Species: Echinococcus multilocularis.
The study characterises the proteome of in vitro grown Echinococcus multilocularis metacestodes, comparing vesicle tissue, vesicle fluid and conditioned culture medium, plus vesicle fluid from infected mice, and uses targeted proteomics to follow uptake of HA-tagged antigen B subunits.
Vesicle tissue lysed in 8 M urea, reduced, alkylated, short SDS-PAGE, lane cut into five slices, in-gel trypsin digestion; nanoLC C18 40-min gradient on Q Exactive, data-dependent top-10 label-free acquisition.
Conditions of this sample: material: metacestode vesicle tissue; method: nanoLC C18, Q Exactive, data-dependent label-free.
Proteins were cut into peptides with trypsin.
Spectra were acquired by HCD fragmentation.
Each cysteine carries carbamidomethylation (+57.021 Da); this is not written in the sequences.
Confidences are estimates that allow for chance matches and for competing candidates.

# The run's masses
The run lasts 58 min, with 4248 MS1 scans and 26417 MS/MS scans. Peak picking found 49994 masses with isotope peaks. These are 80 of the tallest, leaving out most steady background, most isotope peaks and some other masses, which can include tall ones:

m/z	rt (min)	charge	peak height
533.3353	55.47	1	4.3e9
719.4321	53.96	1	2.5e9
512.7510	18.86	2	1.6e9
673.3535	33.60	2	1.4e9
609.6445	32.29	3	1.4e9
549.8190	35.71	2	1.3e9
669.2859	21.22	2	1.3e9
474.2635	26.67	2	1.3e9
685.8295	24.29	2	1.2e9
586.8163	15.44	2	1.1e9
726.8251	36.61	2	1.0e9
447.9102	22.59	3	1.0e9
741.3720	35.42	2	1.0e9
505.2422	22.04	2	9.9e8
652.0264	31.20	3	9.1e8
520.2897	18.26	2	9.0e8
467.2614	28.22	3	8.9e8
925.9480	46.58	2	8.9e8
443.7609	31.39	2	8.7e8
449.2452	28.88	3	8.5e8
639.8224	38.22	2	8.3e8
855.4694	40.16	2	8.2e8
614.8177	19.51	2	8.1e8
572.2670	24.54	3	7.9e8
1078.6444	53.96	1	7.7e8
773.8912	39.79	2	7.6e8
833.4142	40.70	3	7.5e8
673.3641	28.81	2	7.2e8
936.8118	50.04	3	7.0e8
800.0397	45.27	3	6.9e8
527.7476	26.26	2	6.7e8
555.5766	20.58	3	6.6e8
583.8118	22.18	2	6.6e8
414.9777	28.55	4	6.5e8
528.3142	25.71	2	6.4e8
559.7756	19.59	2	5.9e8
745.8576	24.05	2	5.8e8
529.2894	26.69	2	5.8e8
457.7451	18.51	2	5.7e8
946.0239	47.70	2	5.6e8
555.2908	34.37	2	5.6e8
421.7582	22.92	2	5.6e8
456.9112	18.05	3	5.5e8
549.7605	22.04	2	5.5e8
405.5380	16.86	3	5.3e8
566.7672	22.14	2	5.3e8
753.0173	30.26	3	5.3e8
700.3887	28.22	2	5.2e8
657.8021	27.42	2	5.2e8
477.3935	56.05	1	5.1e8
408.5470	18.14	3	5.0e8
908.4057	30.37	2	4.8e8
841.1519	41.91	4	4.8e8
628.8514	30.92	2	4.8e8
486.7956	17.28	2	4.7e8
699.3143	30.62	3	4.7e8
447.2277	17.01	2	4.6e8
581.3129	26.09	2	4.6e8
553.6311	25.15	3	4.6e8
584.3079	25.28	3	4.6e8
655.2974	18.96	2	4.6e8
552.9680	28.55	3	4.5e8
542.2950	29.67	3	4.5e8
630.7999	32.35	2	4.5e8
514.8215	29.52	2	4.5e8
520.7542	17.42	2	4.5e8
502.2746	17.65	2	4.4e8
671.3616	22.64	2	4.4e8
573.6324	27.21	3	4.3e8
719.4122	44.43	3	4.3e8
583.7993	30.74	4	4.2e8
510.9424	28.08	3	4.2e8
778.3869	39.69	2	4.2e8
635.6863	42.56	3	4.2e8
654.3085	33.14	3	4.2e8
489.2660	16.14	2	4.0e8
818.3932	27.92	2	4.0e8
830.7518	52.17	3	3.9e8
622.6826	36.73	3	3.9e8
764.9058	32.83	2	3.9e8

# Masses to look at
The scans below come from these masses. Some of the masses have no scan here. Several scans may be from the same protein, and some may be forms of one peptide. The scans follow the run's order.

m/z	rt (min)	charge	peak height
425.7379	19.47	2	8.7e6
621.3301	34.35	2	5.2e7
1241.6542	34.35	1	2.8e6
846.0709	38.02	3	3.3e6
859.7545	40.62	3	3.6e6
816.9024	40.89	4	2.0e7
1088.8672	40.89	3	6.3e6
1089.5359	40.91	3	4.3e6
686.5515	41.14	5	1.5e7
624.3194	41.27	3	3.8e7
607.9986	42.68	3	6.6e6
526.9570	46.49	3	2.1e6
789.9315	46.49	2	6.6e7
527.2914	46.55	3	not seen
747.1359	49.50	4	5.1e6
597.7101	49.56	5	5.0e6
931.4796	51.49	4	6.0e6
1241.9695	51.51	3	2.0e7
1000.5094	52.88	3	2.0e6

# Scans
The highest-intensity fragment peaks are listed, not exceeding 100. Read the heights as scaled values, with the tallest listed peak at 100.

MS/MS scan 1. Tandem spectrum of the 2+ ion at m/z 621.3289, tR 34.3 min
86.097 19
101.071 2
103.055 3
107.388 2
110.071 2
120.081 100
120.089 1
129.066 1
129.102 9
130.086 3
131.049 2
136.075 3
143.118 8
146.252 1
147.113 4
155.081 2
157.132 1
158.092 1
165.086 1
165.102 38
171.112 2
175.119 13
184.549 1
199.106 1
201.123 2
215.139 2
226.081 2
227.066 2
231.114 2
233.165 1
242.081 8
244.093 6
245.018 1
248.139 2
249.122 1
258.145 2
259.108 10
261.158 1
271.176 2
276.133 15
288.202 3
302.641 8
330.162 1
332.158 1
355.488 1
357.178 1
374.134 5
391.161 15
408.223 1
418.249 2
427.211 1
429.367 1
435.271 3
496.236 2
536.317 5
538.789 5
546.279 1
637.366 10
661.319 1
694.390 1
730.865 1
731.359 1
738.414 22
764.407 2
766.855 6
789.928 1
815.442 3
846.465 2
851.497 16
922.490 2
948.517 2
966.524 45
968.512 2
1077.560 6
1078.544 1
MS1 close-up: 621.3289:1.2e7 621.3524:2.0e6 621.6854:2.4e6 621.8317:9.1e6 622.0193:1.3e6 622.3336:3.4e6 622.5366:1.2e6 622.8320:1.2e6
Peak annotations: 175.119 [y1 +R]; 288.202 [y2 +I]; 435.271 [y3 +F]; 536.317 [y4 +T]; 637.366 [y5 +T]; 738.414 [y6 +T]; 851.497 [y7 +L]; 966.524 [y8 +D]; 276.133 [b2 +FQ]; 391.161 [b3 +D]; 158.092 [y1-NH3]; 271.176 [y2-NH3]; 418.249 [y3-NH3]; 948.517 [y8-H2O]; 1077.560 [y9-NH3]; 538.789 [y9-H2O++]; 259.108 [b2-NH3]; 374.134 [b3-NH3]; 248.139 [a2]; 215.139 [internal-LT]; 231.114 [internal-TF-H2O]; 233.165 [internal-FI-CO]; 244.093 [internal-QD]; 249.122 [internal-TF]; 261.158 [internal-FI]; 357.178 [internal-QDL]; 86.097 [imm. L/I]; 101.071 [imm. Q]; 120.081 [imm. F]
Best candidate: FQDLTTTFIR
Match confidence: 0.99
Runners-up: none
From: Dipeptidyl peptidase 3 (EmuJ_001028100, A0A068YK72)

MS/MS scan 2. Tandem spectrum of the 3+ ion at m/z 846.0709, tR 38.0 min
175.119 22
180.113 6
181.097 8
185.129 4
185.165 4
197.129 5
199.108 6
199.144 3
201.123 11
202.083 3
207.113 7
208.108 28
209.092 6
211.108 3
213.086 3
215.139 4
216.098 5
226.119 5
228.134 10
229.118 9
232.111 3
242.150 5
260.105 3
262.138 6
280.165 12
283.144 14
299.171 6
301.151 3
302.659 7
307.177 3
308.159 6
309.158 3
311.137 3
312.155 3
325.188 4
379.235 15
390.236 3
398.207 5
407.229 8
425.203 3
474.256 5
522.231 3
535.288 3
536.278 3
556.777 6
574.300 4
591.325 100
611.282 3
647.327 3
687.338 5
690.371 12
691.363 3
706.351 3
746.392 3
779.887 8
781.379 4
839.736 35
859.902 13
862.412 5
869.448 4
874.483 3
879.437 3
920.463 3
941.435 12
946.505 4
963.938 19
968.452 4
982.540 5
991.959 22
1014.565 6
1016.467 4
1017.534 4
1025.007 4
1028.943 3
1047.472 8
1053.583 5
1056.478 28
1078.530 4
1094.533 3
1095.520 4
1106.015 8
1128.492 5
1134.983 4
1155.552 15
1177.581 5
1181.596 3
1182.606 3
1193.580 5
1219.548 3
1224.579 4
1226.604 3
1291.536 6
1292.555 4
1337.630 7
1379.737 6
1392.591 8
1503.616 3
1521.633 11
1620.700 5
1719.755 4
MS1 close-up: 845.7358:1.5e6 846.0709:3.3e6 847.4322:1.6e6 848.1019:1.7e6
Peak annotations: 175.119 [y1 +R]; 591.325 [y5]; 706.351 [y6 +D]; 556.777 [y9++ +SYR]; 779.887 [y13++]; 859.902 [y14++ +C]; 941.435 [y15++ +Y]; 991.959 [y16++ +T]; 1056.478 [y17++ +E]; 1106.015 [y18++ +V]; 1155.552 [y19++ +V]; 226.119 [b2 +QP]; 325.188 [b3 +V]; 574.300 [y5-NH3]; 1094.533 [y9-H2O]; 1095.520 [y9-NH3]; 1047.472 [y17-H2O++]; 208.108 [b2-H2O]; 209.092 [b2-NH3]; 307.177 [b3-H2O]; 308.159 [b3-NH3]; 407.229 [b4-NH3]; 535.288 [b5-H2O]; 963.938 [b16-H2O++]; 839.736 [prec-H2O+++]; 197.129 [internal-PV]; 199.144 [internal-VV]; 201.123 [internal-VE-CO]; 211.108 [internal-VE-H2O]; 213.086 [internal-DP]; 229.118 [internal-VE]; 522.231 [internal-SYRD]
Best candidate: QPVVETYCGFIESYRDPYGVR via the M+1 peak
Match confidence: 0.99
Runners-up: none
From: Dipeptidyl peptidase 3 (EmuJ_001028100, A0A068YK72)

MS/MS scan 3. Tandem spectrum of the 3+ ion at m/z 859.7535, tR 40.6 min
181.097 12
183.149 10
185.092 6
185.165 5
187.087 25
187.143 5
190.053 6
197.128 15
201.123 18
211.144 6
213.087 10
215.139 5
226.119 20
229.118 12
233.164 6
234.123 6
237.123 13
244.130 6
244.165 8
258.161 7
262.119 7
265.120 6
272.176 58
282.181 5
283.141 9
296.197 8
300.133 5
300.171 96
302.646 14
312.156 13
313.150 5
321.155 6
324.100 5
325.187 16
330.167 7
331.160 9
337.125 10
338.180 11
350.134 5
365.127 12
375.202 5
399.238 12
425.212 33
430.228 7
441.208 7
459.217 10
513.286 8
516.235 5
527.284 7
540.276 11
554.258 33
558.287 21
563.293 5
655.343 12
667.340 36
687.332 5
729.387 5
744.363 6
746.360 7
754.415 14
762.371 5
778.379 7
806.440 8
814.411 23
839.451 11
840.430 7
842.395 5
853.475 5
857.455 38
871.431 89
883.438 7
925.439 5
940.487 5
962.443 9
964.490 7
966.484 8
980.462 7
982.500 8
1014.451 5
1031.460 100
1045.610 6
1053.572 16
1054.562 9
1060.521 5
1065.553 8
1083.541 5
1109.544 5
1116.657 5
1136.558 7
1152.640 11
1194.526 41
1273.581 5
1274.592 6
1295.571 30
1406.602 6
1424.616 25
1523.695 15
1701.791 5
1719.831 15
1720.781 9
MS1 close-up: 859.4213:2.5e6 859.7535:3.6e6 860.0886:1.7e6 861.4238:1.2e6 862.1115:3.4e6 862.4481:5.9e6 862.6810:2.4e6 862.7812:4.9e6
Peak annotations: 338.180 [y2 +YR]; 425.212 [y3 +S]; 554.258 [y4 +E]; 667.340 [y5 +I]; 814.411 [y6 +F]; 871.431 [y7 +G]; 1031.460 [y8 +C]; 516.235 [y8++]; 1194.526 [y9 +Y]; 1295.571 [y10 +T]; 1424.616 [y11 +E]; 1523.695 [y12 +V]; 300.171 [b2 +LW]; 399.238 [b3 +V]; 729.387 [b6 +SDK]; 857.455 [b7 +Q]; 1053.572 [b9 +PV]; 527.284 [b9++]; 1152.640 [b10 +V]; 321.155 [y2-NH3]; 1406.602 [y11-H2O]; 1701.791 [y14-H2O]; 839.451 [b7-H2O]; 840.430 [b7-NH3]; 272.176 [a2]; 197.128 [internal-PV]; 201.123 [internal-VE-CO]; 226.119 [internal-QP]; 229.118 [internal-VE]; 237.123 [internal-TY-CO]; 244.130 [internal-DK]; 265.120 [internal-TY]; 296.197 [internal-PVV]; 312.156 [internal-VET-H2O]; 313.150 [internal-SDK-H2O]; 324.100 [internal-YC]; 325.187 [internal-QPV]; 330.167 [internal-VET]; 331.160 [internal-SDK]; 365.127 [internal-CGF]; 430.228 [internal-VSDK]; 459.217 [internal-SDKQ]
Best candidate: LWVSDKQPVVETYCGFIESYR via the M+1 peak
Match confidence: 0.99
Runners-up: none
From: Dipeptidyl peptidase 3 (EmuJ_001028100, A0A068YK72)

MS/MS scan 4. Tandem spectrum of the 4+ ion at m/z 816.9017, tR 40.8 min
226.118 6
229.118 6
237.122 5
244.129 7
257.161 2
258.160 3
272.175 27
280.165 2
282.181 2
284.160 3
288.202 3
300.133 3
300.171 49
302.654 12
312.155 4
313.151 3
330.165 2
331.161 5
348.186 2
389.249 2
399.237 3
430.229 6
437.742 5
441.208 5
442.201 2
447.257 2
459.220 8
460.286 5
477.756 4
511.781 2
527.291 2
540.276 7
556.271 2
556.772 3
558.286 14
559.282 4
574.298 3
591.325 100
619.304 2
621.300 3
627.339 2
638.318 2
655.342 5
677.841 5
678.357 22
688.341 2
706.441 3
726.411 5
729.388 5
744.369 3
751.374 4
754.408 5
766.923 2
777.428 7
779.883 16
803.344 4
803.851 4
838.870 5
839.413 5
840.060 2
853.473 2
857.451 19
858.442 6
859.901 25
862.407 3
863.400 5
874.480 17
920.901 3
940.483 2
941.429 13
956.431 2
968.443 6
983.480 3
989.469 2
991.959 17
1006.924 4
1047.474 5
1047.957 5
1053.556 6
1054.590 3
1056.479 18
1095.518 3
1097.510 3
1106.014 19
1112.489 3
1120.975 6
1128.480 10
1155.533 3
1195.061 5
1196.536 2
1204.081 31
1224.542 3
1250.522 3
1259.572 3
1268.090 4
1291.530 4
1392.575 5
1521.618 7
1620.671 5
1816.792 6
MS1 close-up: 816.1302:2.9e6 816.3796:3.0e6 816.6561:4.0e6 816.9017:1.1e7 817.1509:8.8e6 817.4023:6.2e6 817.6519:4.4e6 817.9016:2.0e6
Peak annotations: 591.325 [y5]; 556.772 [y9++]; 621.300 [y10++ +E]; 677.841 [y11++ +I]; 751.374 [y12++ +F]; 779.883 [y13++ +G]; 859.901 [y14++ +C]; 941.429 [y15++ +Y]; 991.959 [y16++ +T]; 1056.479 [y17++ +E]; 1106.014 [y18++ +V]; 1155.533 [y19++ +V]; 1204.081 [y20++ +P]; 1268.090 [y21++ +Q]; 300.171 [b2 +LW]; 399.237 [b3 +V]; 729.388 [b6 +SDK]; 857.451 [b7 +Q]; 477.756 [b8++ +P]; 1053.556 [b9 +V]; 527.291 [b9++]; 257.161 [y2-NH3]; 574.298 [y5-NH3]; 688.341 [y6-H2O]; 1095.518 [y9-NH3]; 1224.542 [y10-NH3]; 1047.474 [y17-H2O++]; 1047.957 [y17-NH3++]; 1097.510 [y18-NH3++]; 1195.061 [y20-H2O++]; 1259.572 [y21-NH3++]; 272.175 [a2]; 226.118 [internal-QP]; 229.118 [internal-VE]; 244.129 [internal-DK]; 312.155 [internal-VET-H2O]; 313.151 [internal-SDK-H2O]; 330.165 [internal-VET]; 331.161 [internal-SDK]; 430.229 [internal-VSDK]; 459.220 [internal-SDKQ]
Best candidate: LWVSDKQPVVETYCGFIESYRDPYGVR via the M+1 peak
Match confidence: 0.99
Runners-up: none
From: Dipeptidyl peptidase 3 (EmuJ_001028100, A0A068YK72)

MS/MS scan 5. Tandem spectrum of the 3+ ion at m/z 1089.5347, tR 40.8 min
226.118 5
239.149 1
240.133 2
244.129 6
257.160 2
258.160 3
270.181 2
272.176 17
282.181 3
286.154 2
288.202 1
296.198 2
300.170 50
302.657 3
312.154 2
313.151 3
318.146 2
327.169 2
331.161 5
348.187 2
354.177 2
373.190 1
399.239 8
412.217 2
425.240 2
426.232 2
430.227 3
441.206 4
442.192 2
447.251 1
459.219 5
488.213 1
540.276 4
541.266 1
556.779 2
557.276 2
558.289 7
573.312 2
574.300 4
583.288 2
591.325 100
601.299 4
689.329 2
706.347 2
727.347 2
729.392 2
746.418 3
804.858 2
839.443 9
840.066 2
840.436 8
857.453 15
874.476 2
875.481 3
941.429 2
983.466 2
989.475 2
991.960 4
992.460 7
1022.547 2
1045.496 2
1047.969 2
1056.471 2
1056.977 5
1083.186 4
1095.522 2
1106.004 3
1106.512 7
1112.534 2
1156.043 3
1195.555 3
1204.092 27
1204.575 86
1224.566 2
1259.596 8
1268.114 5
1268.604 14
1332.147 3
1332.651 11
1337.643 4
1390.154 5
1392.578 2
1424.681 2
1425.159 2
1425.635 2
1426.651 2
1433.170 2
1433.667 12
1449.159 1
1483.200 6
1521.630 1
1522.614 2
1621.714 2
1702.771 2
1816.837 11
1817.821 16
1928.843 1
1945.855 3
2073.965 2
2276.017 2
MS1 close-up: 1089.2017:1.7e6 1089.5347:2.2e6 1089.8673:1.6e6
Peak annotations: 591.325 [y5]; 706.347 [y6 +D]; 1112.534 [y9 +SYR]; 556.779 [y9++]; 941.429 [y15++]; 991.960 [y16++ +T]; 1056.471 [y17++ +E]; 1106.004 [y18++ +V]; 1204.092 [y20++ +PV]; 1268.114 [y21++ +Q]; 1332.147 [y22++ +K]; 1433.170 [y24++ +SD]; 300.170 [b2 +LW]; 399.239 [b3 +V]; 601.299 [b5 +SD]; 729.392 [b6 +K]; 857.453 [b7 +Q]; 257.160 [y2-NH3]; 574.300 [y5-NH3]; 689.329 [y6-NH3]; 1095.522 [y9-NH3]; 1224.566 [y10-NH3]; 1337.643 [y11-NH3]; 1047.969 [y17-NH3++]; 1195.555 [y20-NH3++]; 1259.596 [y21-NH3++]; 1424.681 [y24-NH3++]; 583.288 [b5-H2O]; 839.443 [b7-H2O]; 840.436 [b7-NH3]; 272.176 [a2]; 226.118 [internal-QP]; 244.129 [internal-DK]; 258.160 [internal-WV-CO]; 286.154 [internal-WV]; 296.198 [internal-PVV]; 313.151 [internal-SDK-H2O]; 318.146 [internal-PYG]; 331.161 [internal-SDK]; 373.190 [internal-WVS]; 425.240 [internal-PVVE]; 430.227 [internal-VSDK]; 459.219 [internal-SDKQ]; 488.213 [internal-WVSD]; 557.276 [y9++ isotope]; 992.460 [y16++ isotope]; 1056.977 [y17++ isotope]; 1106.512 [y18++ isotope]; 1332.651 [y22++ isotope]; 1433.667 [y24++ isotope]
Best candidate: LWVSDKQPVVETYCGFIESYRDPYGVR via the M+3 peak
Match confidence: 0.90
Runners-up: none
From: Dipeptidyl peptidase 3 (EmuJ_001028100, A0A068YK72)

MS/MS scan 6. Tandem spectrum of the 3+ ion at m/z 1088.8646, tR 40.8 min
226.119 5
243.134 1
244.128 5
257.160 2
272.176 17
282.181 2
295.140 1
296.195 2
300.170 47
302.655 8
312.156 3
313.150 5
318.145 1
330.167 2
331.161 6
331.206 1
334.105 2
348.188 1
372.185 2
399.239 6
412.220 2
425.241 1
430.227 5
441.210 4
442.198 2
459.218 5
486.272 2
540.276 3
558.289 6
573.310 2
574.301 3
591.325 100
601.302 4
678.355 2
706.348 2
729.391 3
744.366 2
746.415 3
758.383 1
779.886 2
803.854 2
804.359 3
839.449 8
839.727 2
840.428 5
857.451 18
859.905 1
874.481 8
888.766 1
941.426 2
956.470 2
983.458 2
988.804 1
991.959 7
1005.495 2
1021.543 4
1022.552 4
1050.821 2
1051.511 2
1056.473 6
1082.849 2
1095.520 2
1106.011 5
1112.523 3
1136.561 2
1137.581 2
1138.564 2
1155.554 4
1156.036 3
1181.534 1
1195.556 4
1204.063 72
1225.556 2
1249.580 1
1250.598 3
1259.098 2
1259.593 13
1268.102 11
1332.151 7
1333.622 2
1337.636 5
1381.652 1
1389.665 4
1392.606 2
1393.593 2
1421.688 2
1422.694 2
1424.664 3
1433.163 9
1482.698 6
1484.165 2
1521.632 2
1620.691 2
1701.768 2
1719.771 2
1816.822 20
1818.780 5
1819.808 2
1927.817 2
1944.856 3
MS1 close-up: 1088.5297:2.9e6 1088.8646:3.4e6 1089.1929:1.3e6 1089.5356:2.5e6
Peak annotations: 331.206 [y3 +GVR]; 591.325 [y5 +PY]; 706.348 [y6 +D]; 779.886 [y13++]; 859.905 [y14++ +C]; 941.426 [y15++ +Y]; 991.959 [y16++ +T]; 1056.473 [y17++ +E]; 1106.011 [y18++ +V]; 1155.554 [y19++ +V]; 1204.063 [y20++ +P]; 1268.102 [y21++ +Q]; 1332.151 [y22++ +K]; 1389.665 [y23++ +D]; 1433.163 [y24++ +S]; 1482.698 [y25++ +V]; 988.804 [y25+++]; 300.170 [b2 +LW]; 399.239 [b3 +V]; 486.272 [b4 +S]; 601.302 [b5 +D]; 729.391 [b6 +K]; 857.451 [b7 +Q]; 257.160 [y2-NH3]; 574.301 [y5-NH3]; 1095.520 [y9-NH3]; 1337.636 [y11-NH3]; 1701.768 [y14-NH3]; 1195.556 [y20-NH3++]; 1259.098 [y21-H2O++]; 1259.593 [y21-NH3++]; 1424.664 [y24-NH3++]; 839.449 [b7-H2O]; 840.428 [b7-NH3]; 272.176 [a2]; 1082.849 [prec-NH3+++]; 226.119 [internal-QP]; 243.134 [internal-IE]; 244.128 [internal-DK]; 296.195 [internal-PVV]; 312.156 [internal-VET-H2O]; 313.150 [internal-SDK-H2O]; 318.145 [internal-PYG]; 330.167 [internal-VET]; 331.161 [internal-SDK]; 372.185 [internal-DKQ]; 425.241 [internal-PVVE]; 430.227 [internal-VSDK]; 459.218 [internal-SDKQ]
Best candidate: LWVSDKQPVVETYCGFIESYRDPYGVR via the M+1 peak
Match confidence: 0.99
Runners-up: none
From: Dipeptidyl peptidase 3 (EmuJ_001028100, A0A068YK72)

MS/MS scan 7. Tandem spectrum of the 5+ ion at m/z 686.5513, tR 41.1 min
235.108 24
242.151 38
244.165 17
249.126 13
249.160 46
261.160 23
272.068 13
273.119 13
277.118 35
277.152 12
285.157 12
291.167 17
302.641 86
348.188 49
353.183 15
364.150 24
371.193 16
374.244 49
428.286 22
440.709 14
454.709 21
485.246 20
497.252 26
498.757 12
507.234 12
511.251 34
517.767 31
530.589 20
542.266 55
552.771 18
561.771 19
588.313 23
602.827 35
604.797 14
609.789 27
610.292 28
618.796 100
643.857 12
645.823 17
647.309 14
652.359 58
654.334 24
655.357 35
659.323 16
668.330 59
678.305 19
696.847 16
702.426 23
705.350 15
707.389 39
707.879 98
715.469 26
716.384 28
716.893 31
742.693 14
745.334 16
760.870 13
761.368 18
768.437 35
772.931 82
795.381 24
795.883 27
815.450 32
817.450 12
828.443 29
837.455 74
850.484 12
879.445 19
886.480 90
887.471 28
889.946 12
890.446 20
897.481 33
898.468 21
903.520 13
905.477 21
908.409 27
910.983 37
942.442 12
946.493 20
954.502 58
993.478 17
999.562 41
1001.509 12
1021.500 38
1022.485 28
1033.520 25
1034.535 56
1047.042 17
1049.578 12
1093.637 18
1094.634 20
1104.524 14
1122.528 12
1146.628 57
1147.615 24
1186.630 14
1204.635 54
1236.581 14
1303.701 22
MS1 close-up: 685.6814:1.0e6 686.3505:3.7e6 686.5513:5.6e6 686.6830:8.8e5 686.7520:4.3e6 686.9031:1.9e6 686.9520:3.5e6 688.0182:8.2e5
Peak annotations: 291.167 [y3 +SGK]; 348.188 [y4 +G]; 485.246 [y5 +H]; 542.266 [y6 +G]; 655.357 [y7 +L]; 768.437 [y8 +L]; 897.481 [y9 +E]; 1034.535 [y10 +H]; 517.767 [y10++]; 1147.615 [y11 +L]; 1204.635 [y12 +G]; 602.827 [y12++]; 1303.701 [y13 +V]; 652.359 [y13++]; 716.384 [y14++ +Q]; 772.931 [y15++ +I]; 837.455 [y16++ +E]; 910.983 [y17++ +F]; 954.502 [y18++ +S]; 1047.042 [y20++ +GQ]; 908.409 [b7]; 454.709 [b7++]; 1021.500 [b8 +I]; 511.251 [b8++]; 1122.528 [b9 +T]; 561.771 [b9++]; 1236.581 [b10 +N]; 618.796 [b10++]; 668.330 [b11++ +V]; 696.847 [b12++ +G]; 760.870 [b13++ +Q]; 942.442 [b16++ +SFE]; 1186.630 [y12-H2O]; 707.389 [y14-H2O++]; 707.879 [y14-NH3++]; 828.443 [y16-H2O++]; 497.252 [b4-H2O]; 249.126 [b4-H2O++]; 1104.524 [b9-H2O]; 552.771 [b9-H2O++]; 609.789 [b10-H2O++]; 610.292 [b10-NH3++]; 659.323 [b11-H2O++]; 795.381 [b14-H2O++]; 795.883 [b14-NH3++]; 235.108 [internal-SF]; 242.151 [internal-IQ]; 249.160 [internal-YI-CO]; 273.119 [internal-GQS]; 277.118 [internal-FE]; 277.152 [internal-YI]; 285.157 [internal-VGQ]; 353.183 [internal-EIQ-H2O]; 364.150 [internal-SFE]; 371.193 [internal-EIQ]; 761.368 [b13++ isotope]
Best candidate: DKDRETYITNVGQSFEIQVGLHELLGHGSGK via the M+1 peak
Match confidence: 0.99
Runners-up: none
From: Dipeptidyl peptidase 3 (EmuJ_001028100, A0A068YK72)

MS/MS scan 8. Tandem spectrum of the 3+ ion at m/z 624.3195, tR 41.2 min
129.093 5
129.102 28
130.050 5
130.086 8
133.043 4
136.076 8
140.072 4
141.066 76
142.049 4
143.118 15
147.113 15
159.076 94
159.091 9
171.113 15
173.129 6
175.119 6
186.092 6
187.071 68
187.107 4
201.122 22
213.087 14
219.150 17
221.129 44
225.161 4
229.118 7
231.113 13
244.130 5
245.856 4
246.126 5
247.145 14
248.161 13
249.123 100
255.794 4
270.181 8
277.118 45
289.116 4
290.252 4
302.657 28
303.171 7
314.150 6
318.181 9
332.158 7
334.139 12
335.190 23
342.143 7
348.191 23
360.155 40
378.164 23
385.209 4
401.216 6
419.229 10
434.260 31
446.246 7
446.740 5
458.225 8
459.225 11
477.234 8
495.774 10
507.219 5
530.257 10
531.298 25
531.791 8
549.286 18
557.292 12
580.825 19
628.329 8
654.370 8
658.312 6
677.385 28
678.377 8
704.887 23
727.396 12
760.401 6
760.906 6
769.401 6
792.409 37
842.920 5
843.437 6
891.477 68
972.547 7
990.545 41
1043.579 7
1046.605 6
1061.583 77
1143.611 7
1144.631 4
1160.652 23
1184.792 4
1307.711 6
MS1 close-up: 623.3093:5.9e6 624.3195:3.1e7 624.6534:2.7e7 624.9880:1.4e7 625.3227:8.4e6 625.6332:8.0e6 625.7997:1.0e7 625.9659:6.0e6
Peak annotations: 147.113 [y1 +K]; 248.161 [y2 +T]; 335.190 [y3 +S]; 434.260 [y4 +V]; 549.286 [y5 +D]; 677.385 [y6 +K]; 792.409 [y7 +D]; 891.477 [y8 +V]; 446.246 [y8++]; 990.545 [y9 +V]; 495.774 [y9++]; 1061.583 [y10 +A]; 531.298 [y10++]; 1160.652 [y11 +V]; 580.825 [y11++]; 1307.711 [y12 +F]; 654.370 [y12++]; 704.887 [y13++ +T]; 769.401 [y14++ +E]; 187.071 [b2 +GE]; 334.139 [b3 +F]; 129.102 [y1-H2O]; 130.086 [y1-NH3]; 972.547 [y9-H2O]; 1043.579 [y10-H2O]; 1143.611 [y11-NH3]; 760.401 [y14-H2O++]; 159.076 [a2]; 143.118 [internal-VA-CO]; 171.113 [internal-VA]; 187.107 [internal-VS]; 219.150 [internal-FV-CO]; 221.129 [internal-TF-CO]; 231.113 [internal-TF-H2O]; 244.130 [internal-DK]; 247.145 [internal-FV]; 249.123 [internal-TF]; 270.181 [internal-VAV]; 277.118 [internal-EF]; 318.181 [internal-FVA]; 348.191 [internal-TFV]; 360.155 [internal-FET-H2O]; 378.164 [internal-FET]; 385.209 [internal-AVVD]; 419.229 [internal-TFVA]; 458.225 [internal-VDKD]; 477.234 [internal-ETFV]; 760.906 [y14-H2O++ isotope]
Best candidate: GEFETFVAVVDKDVSTK
Match confidence: 0.99
Runners-up: none
From: Dipeptidyl peptidase 3 (EmuJ_001028100, A0A068YK72)

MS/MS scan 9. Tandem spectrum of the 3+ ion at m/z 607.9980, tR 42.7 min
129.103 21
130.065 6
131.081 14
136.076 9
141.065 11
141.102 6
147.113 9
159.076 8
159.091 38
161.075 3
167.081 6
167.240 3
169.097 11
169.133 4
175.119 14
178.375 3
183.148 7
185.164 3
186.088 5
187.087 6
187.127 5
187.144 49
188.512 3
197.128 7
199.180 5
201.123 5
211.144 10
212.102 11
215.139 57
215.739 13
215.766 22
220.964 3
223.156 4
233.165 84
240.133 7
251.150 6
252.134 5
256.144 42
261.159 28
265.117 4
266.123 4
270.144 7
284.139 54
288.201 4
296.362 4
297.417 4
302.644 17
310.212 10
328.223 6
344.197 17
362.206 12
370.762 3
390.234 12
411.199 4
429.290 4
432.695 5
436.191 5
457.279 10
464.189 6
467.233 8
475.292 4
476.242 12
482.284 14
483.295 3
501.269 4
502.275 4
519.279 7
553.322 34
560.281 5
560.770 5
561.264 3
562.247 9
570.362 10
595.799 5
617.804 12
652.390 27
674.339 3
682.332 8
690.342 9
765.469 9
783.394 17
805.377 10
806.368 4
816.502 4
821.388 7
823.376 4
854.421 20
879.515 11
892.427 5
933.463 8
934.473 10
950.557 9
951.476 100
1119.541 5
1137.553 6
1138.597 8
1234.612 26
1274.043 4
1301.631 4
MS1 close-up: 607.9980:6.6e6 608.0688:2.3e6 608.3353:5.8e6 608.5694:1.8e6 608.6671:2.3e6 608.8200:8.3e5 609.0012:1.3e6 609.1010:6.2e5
Peak annotations: 147.113 [y1 +K]; 390.234 [y3 +KD]; 519.279 [y4 +E]; 682.332 [y5 +Y]; 783.394 [y6 +T]; 854.421 [y7 +A]; 951.476 [y8 +P]; 476.242 [y8++]; 1137.553 [y9 +W]; 1234.612 [y10 +P]; 617.804 [y10++]; 674.339 [y11++ +L]; 261.159 [b2 +FL]; 362.206 [b3 +T]; 475.292 [b4 +L]; 129.103 [y1-H2O]; 501.269 [y4-H2O]; 933.463 [y8-H2O]; 467.233 [y8-H2O++]; 1119.541 [y9-H2O]; 560.281 [y9-H2O++]; 560.770 [y9-NH3++]; 344.197 [b3-H2O]; 457.279 [b4-H2O]; 570.362 [b5-H2O]; 950.557 [b8-H2O]; 233.165 [a2]; 141.102 [internal-PA-CO]; 169.097 [internal-PA]; 183.148 [internal-LP-CO]; 187.144 [internal-LT-CO]; 197.128 [internal-LT-H2O]; 211.144 [internal-LP]; 215.139 [internal-LT]; 252.134 [internal-PAT-H2O]; 256.144 [internal-PW-CO]; 265.117 [internal-TY]; 270.144 [internal-PAT]; 284.139 [internal-PW]; 310.212 [internal-LTL-H2O]; 328.223 [internal-LTL]; 562.247 [internal-PATYE]; 690.342 [internal-PATYEK]; 136.076 [imm. Y]; 159.091 [imm. W]
Best candidate: FLTLLPWPATYEKDK
Match confidence: 0.99
Runners-up: none
From: Dipeptidyl peptidase 3 (EmuJ_001028100, A0A068YK72)
Probable second peptide in the scan: ASAPNDHPLFIQGMANLVAGHLR, 4+, precursor 608.07. Ions: 159.076 [b2]; 175.119 [y1]; 288.201 [y2]; 482.284 [y4]; 553.322 [y5]; 652.390 [y6]; 765.469 [y7]; 879.515 [y8]

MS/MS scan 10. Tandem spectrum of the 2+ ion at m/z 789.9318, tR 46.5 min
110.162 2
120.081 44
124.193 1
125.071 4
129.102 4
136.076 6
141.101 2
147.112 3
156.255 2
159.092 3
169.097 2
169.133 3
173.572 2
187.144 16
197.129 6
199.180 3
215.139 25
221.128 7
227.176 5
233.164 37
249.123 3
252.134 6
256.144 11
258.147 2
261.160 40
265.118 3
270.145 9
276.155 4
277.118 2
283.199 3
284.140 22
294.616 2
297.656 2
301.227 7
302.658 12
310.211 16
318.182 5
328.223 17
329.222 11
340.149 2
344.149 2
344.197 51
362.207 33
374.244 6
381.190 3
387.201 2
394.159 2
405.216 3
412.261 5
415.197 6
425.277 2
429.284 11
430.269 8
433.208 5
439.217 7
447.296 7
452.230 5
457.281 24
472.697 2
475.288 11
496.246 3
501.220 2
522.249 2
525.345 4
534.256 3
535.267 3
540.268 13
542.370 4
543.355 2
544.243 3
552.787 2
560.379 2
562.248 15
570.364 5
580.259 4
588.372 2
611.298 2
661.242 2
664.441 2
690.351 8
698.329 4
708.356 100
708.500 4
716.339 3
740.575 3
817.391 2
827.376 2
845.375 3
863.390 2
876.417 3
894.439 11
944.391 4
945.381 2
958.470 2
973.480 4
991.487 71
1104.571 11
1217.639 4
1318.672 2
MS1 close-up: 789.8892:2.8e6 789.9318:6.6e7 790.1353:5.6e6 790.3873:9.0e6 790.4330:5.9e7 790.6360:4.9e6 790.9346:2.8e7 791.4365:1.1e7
Relative to scan 9, the neutral mass is about 243.12 Da lighter. Recurring here: scan 9's b2, b3, b4 and y1. Moved by the same mass: that scan's y4 to 276.155 (y2 here), y5 to 439.217 (y3 here), y6 to 540.268 (y4 here), y7 to 611.298 (y5 here), y8 to 708.356 (y6 here).
Peak annotations: 147.112 [y1 +K]; 276.155 [y2 +E]; 439.217 [y3 +Y]; 540.268 [y4 +T]; 611.298 [y5 +A]; 708.356 [y6 +P]; 894.439 [y7 +W]; 991.487 [y8 +P]; 496.246 [y8++]; 1104.571 [y9 +L]; 552.787 [y9++]; 1217.639 [y10 +L]; 261.160 [b2 +FL]; 362.207 [b3 +T]; 475.288 [b4 +L]; 588.372 [b5 +L]; 129.102 [y1-H2O]; 258.147 [y2-H2O]; 522.249 [y4-H2O]; 690.351 [y6-H2O]; 876.417 [y7-H2O]; 973.480 [y8-H2O]; 344.197 [b3-H2O]; 457.281 [b4-H2O]; 570.364 [b5-H2O]; 233.164 [a2]; 447.296 [a4]; 560.379 [a5]; 141.101 [internal-PA-CO]; 169.097 [internal-PA]; 187.144 [internal-LT-CO]; 197.129 [internal-LT-H2O]; 199.180 [internal-LL-CO]; 215.139 [internal-LT]; 227.176 [internal-LL]; 252.134 [internal-PAT-H2O]; 256.144 [internal-PW-CO]; 265.118 [internal-TY]; 270.145 [internal-PAT]; 284.140 [internal-PW]; 310.211 [internal-LTL-H2O]; 328.223 [internal-LTL]; 381.190 [internal-PWP]; 394.159 [internal-TYE]; 425.277 [internal-TLLP]; 433.208 [internal-PATY]; 452.230 [internal-PWPA]; 562.248 [internal-PATYE]; 716.339 [internal-PWPATY]; 120.081 [imm. F]; 136.076 [imm. Y]; 159.092 [imm. W]
Best candidate: FLTLLPWPATYEK
Match confidence: 0.99
Runners-up: none
From: Dipeptidyl peptidase 3 (EmuJ_001028100, A0A068YK72)

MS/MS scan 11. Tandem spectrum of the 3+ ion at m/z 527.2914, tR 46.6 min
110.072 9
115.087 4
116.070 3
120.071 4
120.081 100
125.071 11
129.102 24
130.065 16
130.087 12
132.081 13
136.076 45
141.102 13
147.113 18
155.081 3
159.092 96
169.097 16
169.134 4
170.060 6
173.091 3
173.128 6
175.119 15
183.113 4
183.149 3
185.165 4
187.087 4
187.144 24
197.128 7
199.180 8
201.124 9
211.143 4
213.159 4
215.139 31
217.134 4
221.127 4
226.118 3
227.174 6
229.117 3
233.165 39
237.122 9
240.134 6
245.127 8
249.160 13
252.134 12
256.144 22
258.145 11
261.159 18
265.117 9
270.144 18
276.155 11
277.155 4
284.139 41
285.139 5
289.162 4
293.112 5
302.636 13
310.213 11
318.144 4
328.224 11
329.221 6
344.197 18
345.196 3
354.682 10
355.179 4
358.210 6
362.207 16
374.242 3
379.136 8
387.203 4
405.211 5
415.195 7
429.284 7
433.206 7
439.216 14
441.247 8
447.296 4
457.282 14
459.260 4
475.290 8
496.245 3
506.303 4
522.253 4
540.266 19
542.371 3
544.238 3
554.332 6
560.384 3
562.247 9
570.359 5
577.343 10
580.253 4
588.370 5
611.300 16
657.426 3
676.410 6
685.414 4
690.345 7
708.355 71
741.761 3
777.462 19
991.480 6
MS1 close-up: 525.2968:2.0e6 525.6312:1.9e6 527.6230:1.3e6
Peak annotations: 147.113 [y1 +K]; 276.155 [y2 +E]; 439.216 [y3 +Y]; 540.266 [y4 +T]; 611.300 [y5 +A]; 708.355 [y6 +P]; 354.682 [y6++]; 991.480 [y8 +PW]; 496.245 [y8++]; 261.159 [b2 +FL]; 362.207 [b3 +T]; 475.290 [b4 +L]; 588.370 [b5 +L]; 129.102 [y1-H2O]; 130.087 [y1-NH3]; 258.145 [y2-H2O]; 522.253 [y4-H2O]; 690.345 [y6-H2O]; 344.197 [b3-H2O]; 457.282 [b4-H2O]; 570.359 [b5-H2O]; 233.165 [a2]; 447.296 [a4]; 141.102 [internal-PA-CO]; 155.081 [internal-AT-H2O]; 169.097 [internal-PA]; 173.091 [internal-AT]; 183.149 [internal-LP-CO]; 187.144 [internal-LT-CO]; 197.128 [internal-LT-H2O]; 199.180 [internal-LL-CO]; 211.143 [internal-LP]; 215.139 [internal-LT]; 227.174 [internal-LL]; 237.122 [internal-TY-CO]; 252.134 [internal-PAT-H2O]; 256.144 [internal-PW-CO]; 265.117 [internal-TY]; 270.144 [internal-PAT]; 284.139 [internal-PW]; 293.112 [internal-YE]; 310.213 [internal-LTL-H2O]; 328.224 [internal-LTL]; 355.179 [internal-WPA]; 433.206 [internal-PATY]; 562.247 [internal-PATYE]; 120.081 [imm. F]; 136.076 [imm. Y]; 159.092 [imm. W]
Best candidate: FLTLLPWPATYEK via the M+1 peak
Match confidence: 0.99
Runners-up: none
From: Dipeptidyl peptidase 3 (EmuJ_001028100, A0A068YK72)

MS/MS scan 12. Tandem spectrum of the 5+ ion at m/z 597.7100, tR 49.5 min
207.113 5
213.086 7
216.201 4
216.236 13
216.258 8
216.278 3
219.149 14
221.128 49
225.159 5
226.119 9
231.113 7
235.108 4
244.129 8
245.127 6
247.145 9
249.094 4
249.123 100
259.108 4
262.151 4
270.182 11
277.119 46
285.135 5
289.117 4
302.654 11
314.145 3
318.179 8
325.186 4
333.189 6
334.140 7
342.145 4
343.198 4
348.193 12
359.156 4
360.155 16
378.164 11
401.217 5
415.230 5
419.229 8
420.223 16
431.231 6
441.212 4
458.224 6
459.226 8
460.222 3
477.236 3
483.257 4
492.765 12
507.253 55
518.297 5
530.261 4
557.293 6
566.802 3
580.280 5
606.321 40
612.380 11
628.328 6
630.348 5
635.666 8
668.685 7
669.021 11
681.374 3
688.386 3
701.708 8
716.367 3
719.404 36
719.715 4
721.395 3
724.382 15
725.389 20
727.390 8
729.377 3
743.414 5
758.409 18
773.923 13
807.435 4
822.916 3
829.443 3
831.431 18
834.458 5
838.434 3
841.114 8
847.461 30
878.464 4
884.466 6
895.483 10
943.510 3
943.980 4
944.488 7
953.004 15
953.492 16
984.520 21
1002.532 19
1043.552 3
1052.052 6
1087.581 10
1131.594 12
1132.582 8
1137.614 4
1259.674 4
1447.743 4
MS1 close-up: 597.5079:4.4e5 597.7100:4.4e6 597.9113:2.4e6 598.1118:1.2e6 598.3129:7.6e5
Peak annotations: 262.151 [y2 +SR]; 333.189 [y3 +A]; 420.223 [y4 +S]; 507.253 [y5 +S]; 606.321 [y6 +V]; 719.404 [y7 +L]; 847.461 [y8 +Q]; 984.520 [y9 +H]; 492.765 [y9++]; 1131.594 [y10 +F]; 1259.674 [y11 +K]; 630.348 [y11++]; 1447.743 [y13 +ST]; 724.382 [y13++]; 483.257 [y13+++]; 773.923 [y14++ +V]; 831.431 [y15++ +D]; 895.483 [y16++ +K]; 953.004 [y17++ +D]; 635.666 [y17+++]; 1002.532 [y18++ +V]; 668.685 [y18+++]; 1052.052 [y19++ +V]; 701.708 [y19+++]; 1087.581 [y20++ +A]; 725.389 [y20+++]; 758.409 [y21+++ +V]; 807.435 [y22+++ +F]; 841.114 [y23+++ +T]; 334.140 [b3 +GEF]; 884.466 [b24+++]; 245.127 [y2-NH3]; 829.443 [y8-H2O]; 415.230 [y8-H2O++]; 557.293 [y10-H2O++]; 822.916 [y15-NH3++]; 943.980 [y17-H2O++]; 944.488 [y17-NH3++]; 1043.552 [y19-NH3++]; 219.149 [internal-FV-CO]; 221.128 [internal-TF-CO]; 231.113 [internal-TF-H2O]; 244.129 [internal-DK]; 247.145 [internal-FV]; 249.123 [internal-TF]; 259.108 [internal-EF-H2O]; 270.182 [internal-VAV]; 277.119 [internal-EF]; 285.135 [internal-FH]; 318.179 [internal-FVA]; 343.198 [internal-VDK]; 348.193 [internal-TFV]; 359.156 [internal-DKD]; 360.155 [internal-FET-H2O]; 378.164 [internal-FET]; 419.229 [internal-TFVA]; 458.224 [internal-VDKD]; 477.236 [internal-ETFV]; 669.021 [y18+++ isotope]
Best candidate: GEFETFVAVVDKDVSTKFHQLVSSASR via the M+1 peak
Match confidence: 0.99
Runners-up: none
From: Dipeptidyl peptidase 3 (EmuJ_001028100, A0A068YK72)

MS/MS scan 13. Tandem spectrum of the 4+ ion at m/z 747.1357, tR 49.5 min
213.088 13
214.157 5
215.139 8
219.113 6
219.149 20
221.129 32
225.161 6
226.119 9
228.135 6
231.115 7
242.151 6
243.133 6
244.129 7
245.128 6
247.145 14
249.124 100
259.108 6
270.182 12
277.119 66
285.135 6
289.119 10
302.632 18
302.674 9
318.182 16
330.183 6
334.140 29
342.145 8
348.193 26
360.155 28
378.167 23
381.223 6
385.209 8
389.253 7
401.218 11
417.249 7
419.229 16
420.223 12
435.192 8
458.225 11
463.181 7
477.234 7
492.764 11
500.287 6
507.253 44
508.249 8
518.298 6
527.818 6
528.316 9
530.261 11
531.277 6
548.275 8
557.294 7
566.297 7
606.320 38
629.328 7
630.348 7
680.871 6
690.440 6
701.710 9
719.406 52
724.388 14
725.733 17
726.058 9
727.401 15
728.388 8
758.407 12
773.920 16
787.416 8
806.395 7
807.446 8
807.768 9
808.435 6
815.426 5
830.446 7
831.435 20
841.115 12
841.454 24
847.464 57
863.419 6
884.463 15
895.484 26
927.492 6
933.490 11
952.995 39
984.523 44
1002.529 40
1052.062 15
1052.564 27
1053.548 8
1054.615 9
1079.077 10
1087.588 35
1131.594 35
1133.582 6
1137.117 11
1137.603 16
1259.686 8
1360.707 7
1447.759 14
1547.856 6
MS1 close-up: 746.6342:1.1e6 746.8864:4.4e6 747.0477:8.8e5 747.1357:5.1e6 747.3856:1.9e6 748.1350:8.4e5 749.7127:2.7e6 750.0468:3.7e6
Peak annotations: 420.223 [y4]; 507.253 [y5 +S]; 606.320 [y6 +V]; 719.406 [y7 +L]; 847.464 [y8 +Q]; 984.523 [y9 +H]; 492.764 [y9++]; 1131.594 [y10 +F]; 566.297 [y10++]; 1259.686 [y11 +K]; 630.348 [y11++]; 680.871 [y12++ +T]; 1447.759 [y13 +S]; 724.388 [y13++]; 773.920 [y14++ +V]; 831.435 [y15++ +D]; 895.484 [y16++ +K]; 952.995 [y17++ +D]; 1002.529 [y18++ +V]; 1052.062 [y19++ +V]; 701.710 [y19+++]; 1087.588 [y20++ +A]; 1137.117 [y21++ +V]; 758.407 [y21+++]; 841.115 [y23+++ +TF]; 334.140 [b3 +GEF]; 463.181 [b4 +E]; 245.128 [y2-NH3]; 830.446 [y8-NH3]; 557.294 [y10-H2O++]; 1079.077 [y20-NH3++]; 214.157 [internal-QL-CO]; 219.149 [internal-FV-CO]; 221.129 [internal-TF-CO]; 231.115 [internal-TF-H2O]; 242.151 [internal-QL]; 244.129 [internal-DK]; 247.145 [internal-FV]; 249.124 [internal-TF]; 259.108 [internal-EF-H2O]; 270.182 [internal-VAV]; 277.119 [internal-EF]; 285.135 [internal-FH]; 318.182 [internal-FVA]; 330.183 [internal-TFV-H2O]; 348.193 [internal-TFV]; 360.155 [internal-FET-H2O]; 378.167 [internal-FET]; 385.209 [internal-AVVD]; 417.249 [internal-FVAV]; 419.229 [internal-TFVA]; 458.225 [internal-VDKD]; 477.234 [internal-ETFV]; 841.454 [y23+++ isotope]; 1052.564 [y19++ isotope]
Best candidate: GEFETFVAVVDKDVSTKFHQLVSSASR via the M+2 peak
Match confidence: 0.99
Runners-up: none
From: Dipeptidyl peptidase 3 (EmuJ_001028100, A0A068YK72)

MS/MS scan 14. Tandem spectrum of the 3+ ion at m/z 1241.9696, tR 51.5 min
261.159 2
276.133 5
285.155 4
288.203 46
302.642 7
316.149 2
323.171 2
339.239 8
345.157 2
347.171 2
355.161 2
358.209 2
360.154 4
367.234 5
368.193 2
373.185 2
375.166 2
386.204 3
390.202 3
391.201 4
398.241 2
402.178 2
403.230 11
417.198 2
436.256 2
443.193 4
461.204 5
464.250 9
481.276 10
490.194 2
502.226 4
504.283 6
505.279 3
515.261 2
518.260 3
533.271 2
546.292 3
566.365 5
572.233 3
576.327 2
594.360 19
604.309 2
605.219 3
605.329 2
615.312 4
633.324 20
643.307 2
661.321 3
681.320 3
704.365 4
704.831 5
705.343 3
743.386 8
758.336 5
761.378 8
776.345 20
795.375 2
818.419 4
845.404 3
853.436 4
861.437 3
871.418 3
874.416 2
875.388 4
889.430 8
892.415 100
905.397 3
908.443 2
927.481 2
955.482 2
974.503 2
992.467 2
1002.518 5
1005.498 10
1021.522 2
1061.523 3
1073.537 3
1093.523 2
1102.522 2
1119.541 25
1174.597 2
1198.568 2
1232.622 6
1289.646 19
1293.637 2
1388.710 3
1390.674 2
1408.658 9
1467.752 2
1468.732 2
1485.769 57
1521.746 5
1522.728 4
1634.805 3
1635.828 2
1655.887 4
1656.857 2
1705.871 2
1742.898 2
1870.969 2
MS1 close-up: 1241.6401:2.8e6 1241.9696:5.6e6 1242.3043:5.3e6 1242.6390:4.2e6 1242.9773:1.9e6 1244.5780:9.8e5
Peak annotations: 288.203 [y2 +IR]; 403.230 [y3 +D]; 518.260 [y4 +D]; 681.320 [y5 +Y]; 795.375 [y6 +N]; 892.415 [y7 +P]; 1005.498 [y8 +I]; 1119.541 [y9 +N]; 1232.622 [y10 +I]; 1289.646 [y11 +G]; 1388.710 [y12 +V]; 1485.769 [y13 +P]; 743.386 [y13++]; 1655.887 [y15 +GL]; 1742.898 [y16 +S]; 1870.969 [y18 +GA]; 391.201 [b3 +DKF]; 504.283 [b4 +L]; 633.324 [b5 +E]; 845.404 [b7 +PD]; 992.467 [b8 +F]; 1093.523 [b9 +T]; 1293.637 [b11 +SL]; 1408.658 [b12 +D]; 704.831 [b12++]; 1521.746 [b13 +I]; 761.378 [b13++]; 1705.871 [b15 +IA]; 853.436 [b15++]; 955.482 [b17++ +FG]; 386.204 [y3-NH3]; 874.416 [y7-H2O]; 875.388 [y7-NH3]; 1102.522 [y9-NH3]; 1467.752 [y13-H2O]; 1468.732 [y13-NH3]; 927.481 [y18-NH3++]; 373.185 [b3-H2O]; 615.312 [b5-H2O]; 605.329 [a5]; 261.159 [internal-FL]; 276.133 [internal-AFG]; 285.155 [internal-GIN]; 316.149 [internal-SLD]; 347.171 [internal-AFGA]; 360.154 [internal-PDF]; 367.234 [internal-GLPV]; 375.166 [internal-PNY]; 390.202 [internal-FLE]; 398.241 [internal-GINI]; 417.198 [internal-TSLD]; 461.204 [internal-PDFT]; 481.276 [internal-PVGIN]; 490.194 [internal-PNYD]; 594.360 [internal-PVGINI]; 605.219 [internal-PNYDD]; 661.321 [internal-PDFTSL]
Best candidate: DKFLEPDFTSLDIIAFGASGLPVGINIPNYDDIR via the M+1 peak
Match confidence: 0.99
Runners-up: none
From: Dipeptidyl peptidase 3 (EmuJ_001028100, A0A068YK72)

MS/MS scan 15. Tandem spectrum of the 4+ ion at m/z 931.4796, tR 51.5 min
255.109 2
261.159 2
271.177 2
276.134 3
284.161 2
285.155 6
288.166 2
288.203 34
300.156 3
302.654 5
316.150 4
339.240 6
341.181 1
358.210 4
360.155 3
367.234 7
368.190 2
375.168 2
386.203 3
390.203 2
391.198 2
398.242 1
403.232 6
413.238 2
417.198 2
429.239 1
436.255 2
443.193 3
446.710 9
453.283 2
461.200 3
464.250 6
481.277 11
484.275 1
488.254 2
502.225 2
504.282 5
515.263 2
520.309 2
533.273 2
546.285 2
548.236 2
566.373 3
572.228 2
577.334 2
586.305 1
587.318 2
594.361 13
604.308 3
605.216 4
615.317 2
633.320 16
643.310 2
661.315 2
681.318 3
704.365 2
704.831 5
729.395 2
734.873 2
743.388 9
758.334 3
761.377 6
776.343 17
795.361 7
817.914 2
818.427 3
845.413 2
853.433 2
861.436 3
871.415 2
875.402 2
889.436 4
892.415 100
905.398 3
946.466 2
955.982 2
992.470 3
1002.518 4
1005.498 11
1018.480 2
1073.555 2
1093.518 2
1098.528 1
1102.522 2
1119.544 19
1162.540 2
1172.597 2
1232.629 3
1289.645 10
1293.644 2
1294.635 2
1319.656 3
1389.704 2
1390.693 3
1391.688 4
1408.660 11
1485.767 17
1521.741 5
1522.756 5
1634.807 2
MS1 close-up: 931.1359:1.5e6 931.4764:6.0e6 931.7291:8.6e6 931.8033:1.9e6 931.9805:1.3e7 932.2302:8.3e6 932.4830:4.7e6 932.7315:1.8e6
Peak annotations: 288.203 [y2 +IR]; 403.232 [y3 +D]; 681.318 [y5 +YD]; 795.361 [y6 +N]; 892.415 [y7 +P]; 446.710 [y7++]; 1005.498 [y8 +I]; 1119.544 [y9 +N]; 1232.629 [y10 +I]; 1289.645 [y11 +G]; 1485.767 [y13 +PV]; 743.388 [y13++]; 391.198 [b3 +DKF]; 504.282 [b4 +L]; 633.320 [b5 +E]; 845.413 [b7 +PD]; 992.470 [b8 +F]; 1093.518 [b9 +T]; 1293.644 [b11 +SL]; 1408.660 [b12 +D]; 704.831 [b12++]; 1521.741 [b13 +I]; 761.377 [b13++]; 817.914 [b14++ +I]; 853.433 [b15++ +A]; 271.177 [y2-NH3]; 386.203 [y3-NH3]; 1102.522 [y9-NH3]; 734.873 [y13-NH3++]; 615.317 [b5-H2O]; 1162.540 [b10-H2O]; 946.466 [b17-H2O++]; 261.159 [internal-FL]; 276.134 [internal-AFG]; 285.155 [internal-GIN]; 316.150 [internal-SLD]; 360.155 [internal-PDF]; 367.234 [internal-GLPV]; 375.168 [internal-PNY]; 390.203 [internal-FLE]; 398.242 [internal-GINI]; 413.238 [internal-DIIA]; 417.198 [internal-TSLD]; 461.200 [internal-PDFT]; 481.277 [internal-PVGIN]; 548.236 [internal-PDFTS]; 594.361 [internal-PVGINI]; 605.216 [internal-PNYDD]; 661.315 [internal-PDFTSL]; 1522.756 [b13 isotope]
Best candidate: DKFLEPDFTSLDIIAFGASGLPVGINIPNYDDIR
Match confidence: 0.99
Runners-up: none
From: Dipeptidyl peptidase 3 (EmuJ_001028100, A0A068YK72)

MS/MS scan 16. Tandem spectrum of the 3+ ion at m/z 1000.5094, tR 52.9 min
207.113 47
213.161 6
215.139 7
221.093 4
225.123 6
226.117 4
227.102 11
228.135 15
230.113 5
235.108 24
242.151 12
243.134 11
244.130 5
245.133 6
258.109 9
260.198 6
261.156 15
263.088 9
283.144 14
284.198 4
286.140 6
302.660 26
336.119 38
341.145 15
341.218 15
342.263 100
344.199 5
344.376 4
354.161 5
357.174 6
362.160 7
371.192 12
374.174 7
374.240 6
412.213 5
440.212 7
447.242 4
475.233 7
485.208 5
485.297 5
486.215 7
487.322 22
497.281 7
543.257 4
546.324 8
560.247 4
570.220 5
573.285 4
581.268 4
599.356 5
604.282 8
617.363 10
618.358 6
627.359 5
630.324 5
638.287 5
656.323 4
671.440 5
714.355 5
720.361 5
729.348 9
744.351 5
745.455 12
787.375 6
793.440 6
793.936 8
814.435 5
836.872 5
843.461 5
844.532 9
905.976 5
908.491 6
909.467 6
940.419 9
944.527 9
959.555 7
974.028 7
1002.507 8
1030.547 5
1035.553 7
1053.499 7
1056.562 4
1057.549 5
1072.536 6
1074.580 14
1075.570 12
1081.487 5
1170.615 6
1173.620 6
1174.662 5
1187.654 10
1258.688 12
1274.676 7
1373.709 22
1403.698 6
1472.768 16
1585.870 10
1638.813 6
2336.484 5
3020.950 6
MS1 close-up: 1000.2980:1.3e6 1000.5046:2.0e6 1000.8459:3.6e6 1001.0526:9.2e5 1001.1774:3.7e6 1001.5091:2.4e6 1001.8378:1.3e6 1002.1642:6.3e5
Peak annotations: 261.156 [y2 +NK]; 374.240 [y3 +L]; 546.324 [y5 +TA]; 617.363 [y6 +A]; 745.455 [y7 +K]; 844.532 [y8 +V]; 959.555 [y9 +D]; 1074.580 [y10 +D]; 1187.654 [y11 +I]; 1258.688 [y12 +A]; 1373.709 [y13 +D]; 1472.768 [y14 +V]; 1585.870 [y15 +L]; 793.440 [y15++]; 908.491 [y17++ +MV]; 974.028 [y18++ +M]; 1030.547 [y19++ +I]; 235.108 [b2 +AY]; 570.220 [b5 +YGD]; 940.419 [b8 +LQE]; 1053.499 [b9 +I]; 244.130 [y2-NH3]; 599.356 [y6-H2O]; 1056.562 [y10-H2O]; 1057.549 [y10-NH3]; 1170.615 [y11-NH3]; 207.113 [a2]; 286.140 [internal-GDL]; 336.119 [internal-YGD]; 344.199 [internal-MVL]; 357.174 [internal-DLQ]; 362.160 [internal-MMV]; 371.192 [internal-LQE]; 374.174 [internal-EIM]; 793.936 [y15++ isotope]
Best candidate: AYYGDLQEIMMVLVDAIDDVKATALNK
Match confidence: 0.99
Runners-up: none
From: Dipeptidyl peptidase 3 (EmuJ_001028100, A0A068YK72)

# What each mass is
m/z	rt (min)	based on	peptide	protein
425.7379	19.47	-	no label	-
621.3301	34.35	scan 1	FQDLTTTFIR	Dipeptidyl peptidase 3 (A0A068YK72)
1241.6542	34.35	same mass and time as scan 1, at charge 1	FQDLTTTFIR	Dipeptidyl peptidase 3 (A0A068YK72)
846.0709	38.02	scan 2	QPVVETYCGFIESYRDPYGVR via the M+1 peak	Dipeptidyl peptidase 3 (A0A068YK72)
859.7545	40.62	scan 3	LWVSDKQPVVETYCGFIESYR via the M+1 peak	Dipeptidyl peptidase 3 (A0A068YK72)
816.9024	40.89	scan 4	LWVSDKQPVVETYCGFIESYRDPYGVR via the M+1 peak	Dipeptidyl peptidase 3 (A0A068YK72)
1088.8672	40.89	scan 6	LWVSDKQPVVETYCGFIESYRDPYGVR via the M+1 peak	Dipeptidyl peptidase 3 (A0A068YK72)
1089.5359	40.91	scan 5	LWVSDKQPVVETYCGFIESYRDPYGVR via the M+3 peak	Dipeptidyl peptidase 3 (A0A068YK72)
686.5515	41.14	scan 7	DKDRETYITNVGQSFEIQVGLHELLGHGSGK via the M+1 peak	Dipeptidyl peptidase 3 (A0A068YK72)
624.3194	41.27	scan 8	GEFETFVAVVDKDVSTK	Dipeptidyl peptidase 3 (A0A068YK72)
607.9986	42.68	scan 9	FLTLLPWPATYEKDK	Dipeptidyl peptidase 3 (A0A068YK72)
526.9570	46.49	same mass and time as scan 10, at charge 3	FLTLLPWPATYEK	Dipeptidyl peptidase 3 (A0A068YK72)
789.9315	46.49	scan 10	FLTLLPWPATYEK	Dipeptidyl peptidase 3 (A0A068YK72)
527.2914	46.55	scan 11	FLTLLPWPATYEK via the M+1 peak	Dipeptidyl peptidase 3 (A0A068YK72)
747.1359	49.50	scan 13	GEFETFVAVVDKDVSTKFHQLVSSASR via the M+2 peak	Dipeptidyl peptidase 3 (A0A068YK72)
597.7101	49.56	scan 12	GEFETFVAVVDKDVSTKFHQLVSSASR via the M+1 peak	Dipeptidyl peptidase 3 (A0A068YK72)
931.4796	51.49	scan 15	DKFLEPDFTSLDIIAFGASGLPVGINIPNYDDIR	Dipeptidyl peptidase 3 (A0A068YK72)
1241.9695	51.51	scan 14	DKFLEPDFTSLDIIAFGASGLPVGINIPNYDDIR via the M+1 peak	Dipeptidyl peptidase 3 (A0A068YK72)
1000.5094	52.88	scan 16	AYYGDLQEIMMVLVDAIDDVKATALNK	Dipeptidyl peptidase 3 (A0A068YK72)

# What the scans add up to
- Scans 1, 2, 3, 4, 5, 6, 7, 8, 9, 10, 11, 12, 13, 14, 15 and 16: 11 peptides of Dipeptidyl peptidase 3 (EmuJ_001028100, A0A068YK72). These scans cover residues 237-263, 290-390 and 408-448 of its 726 residues.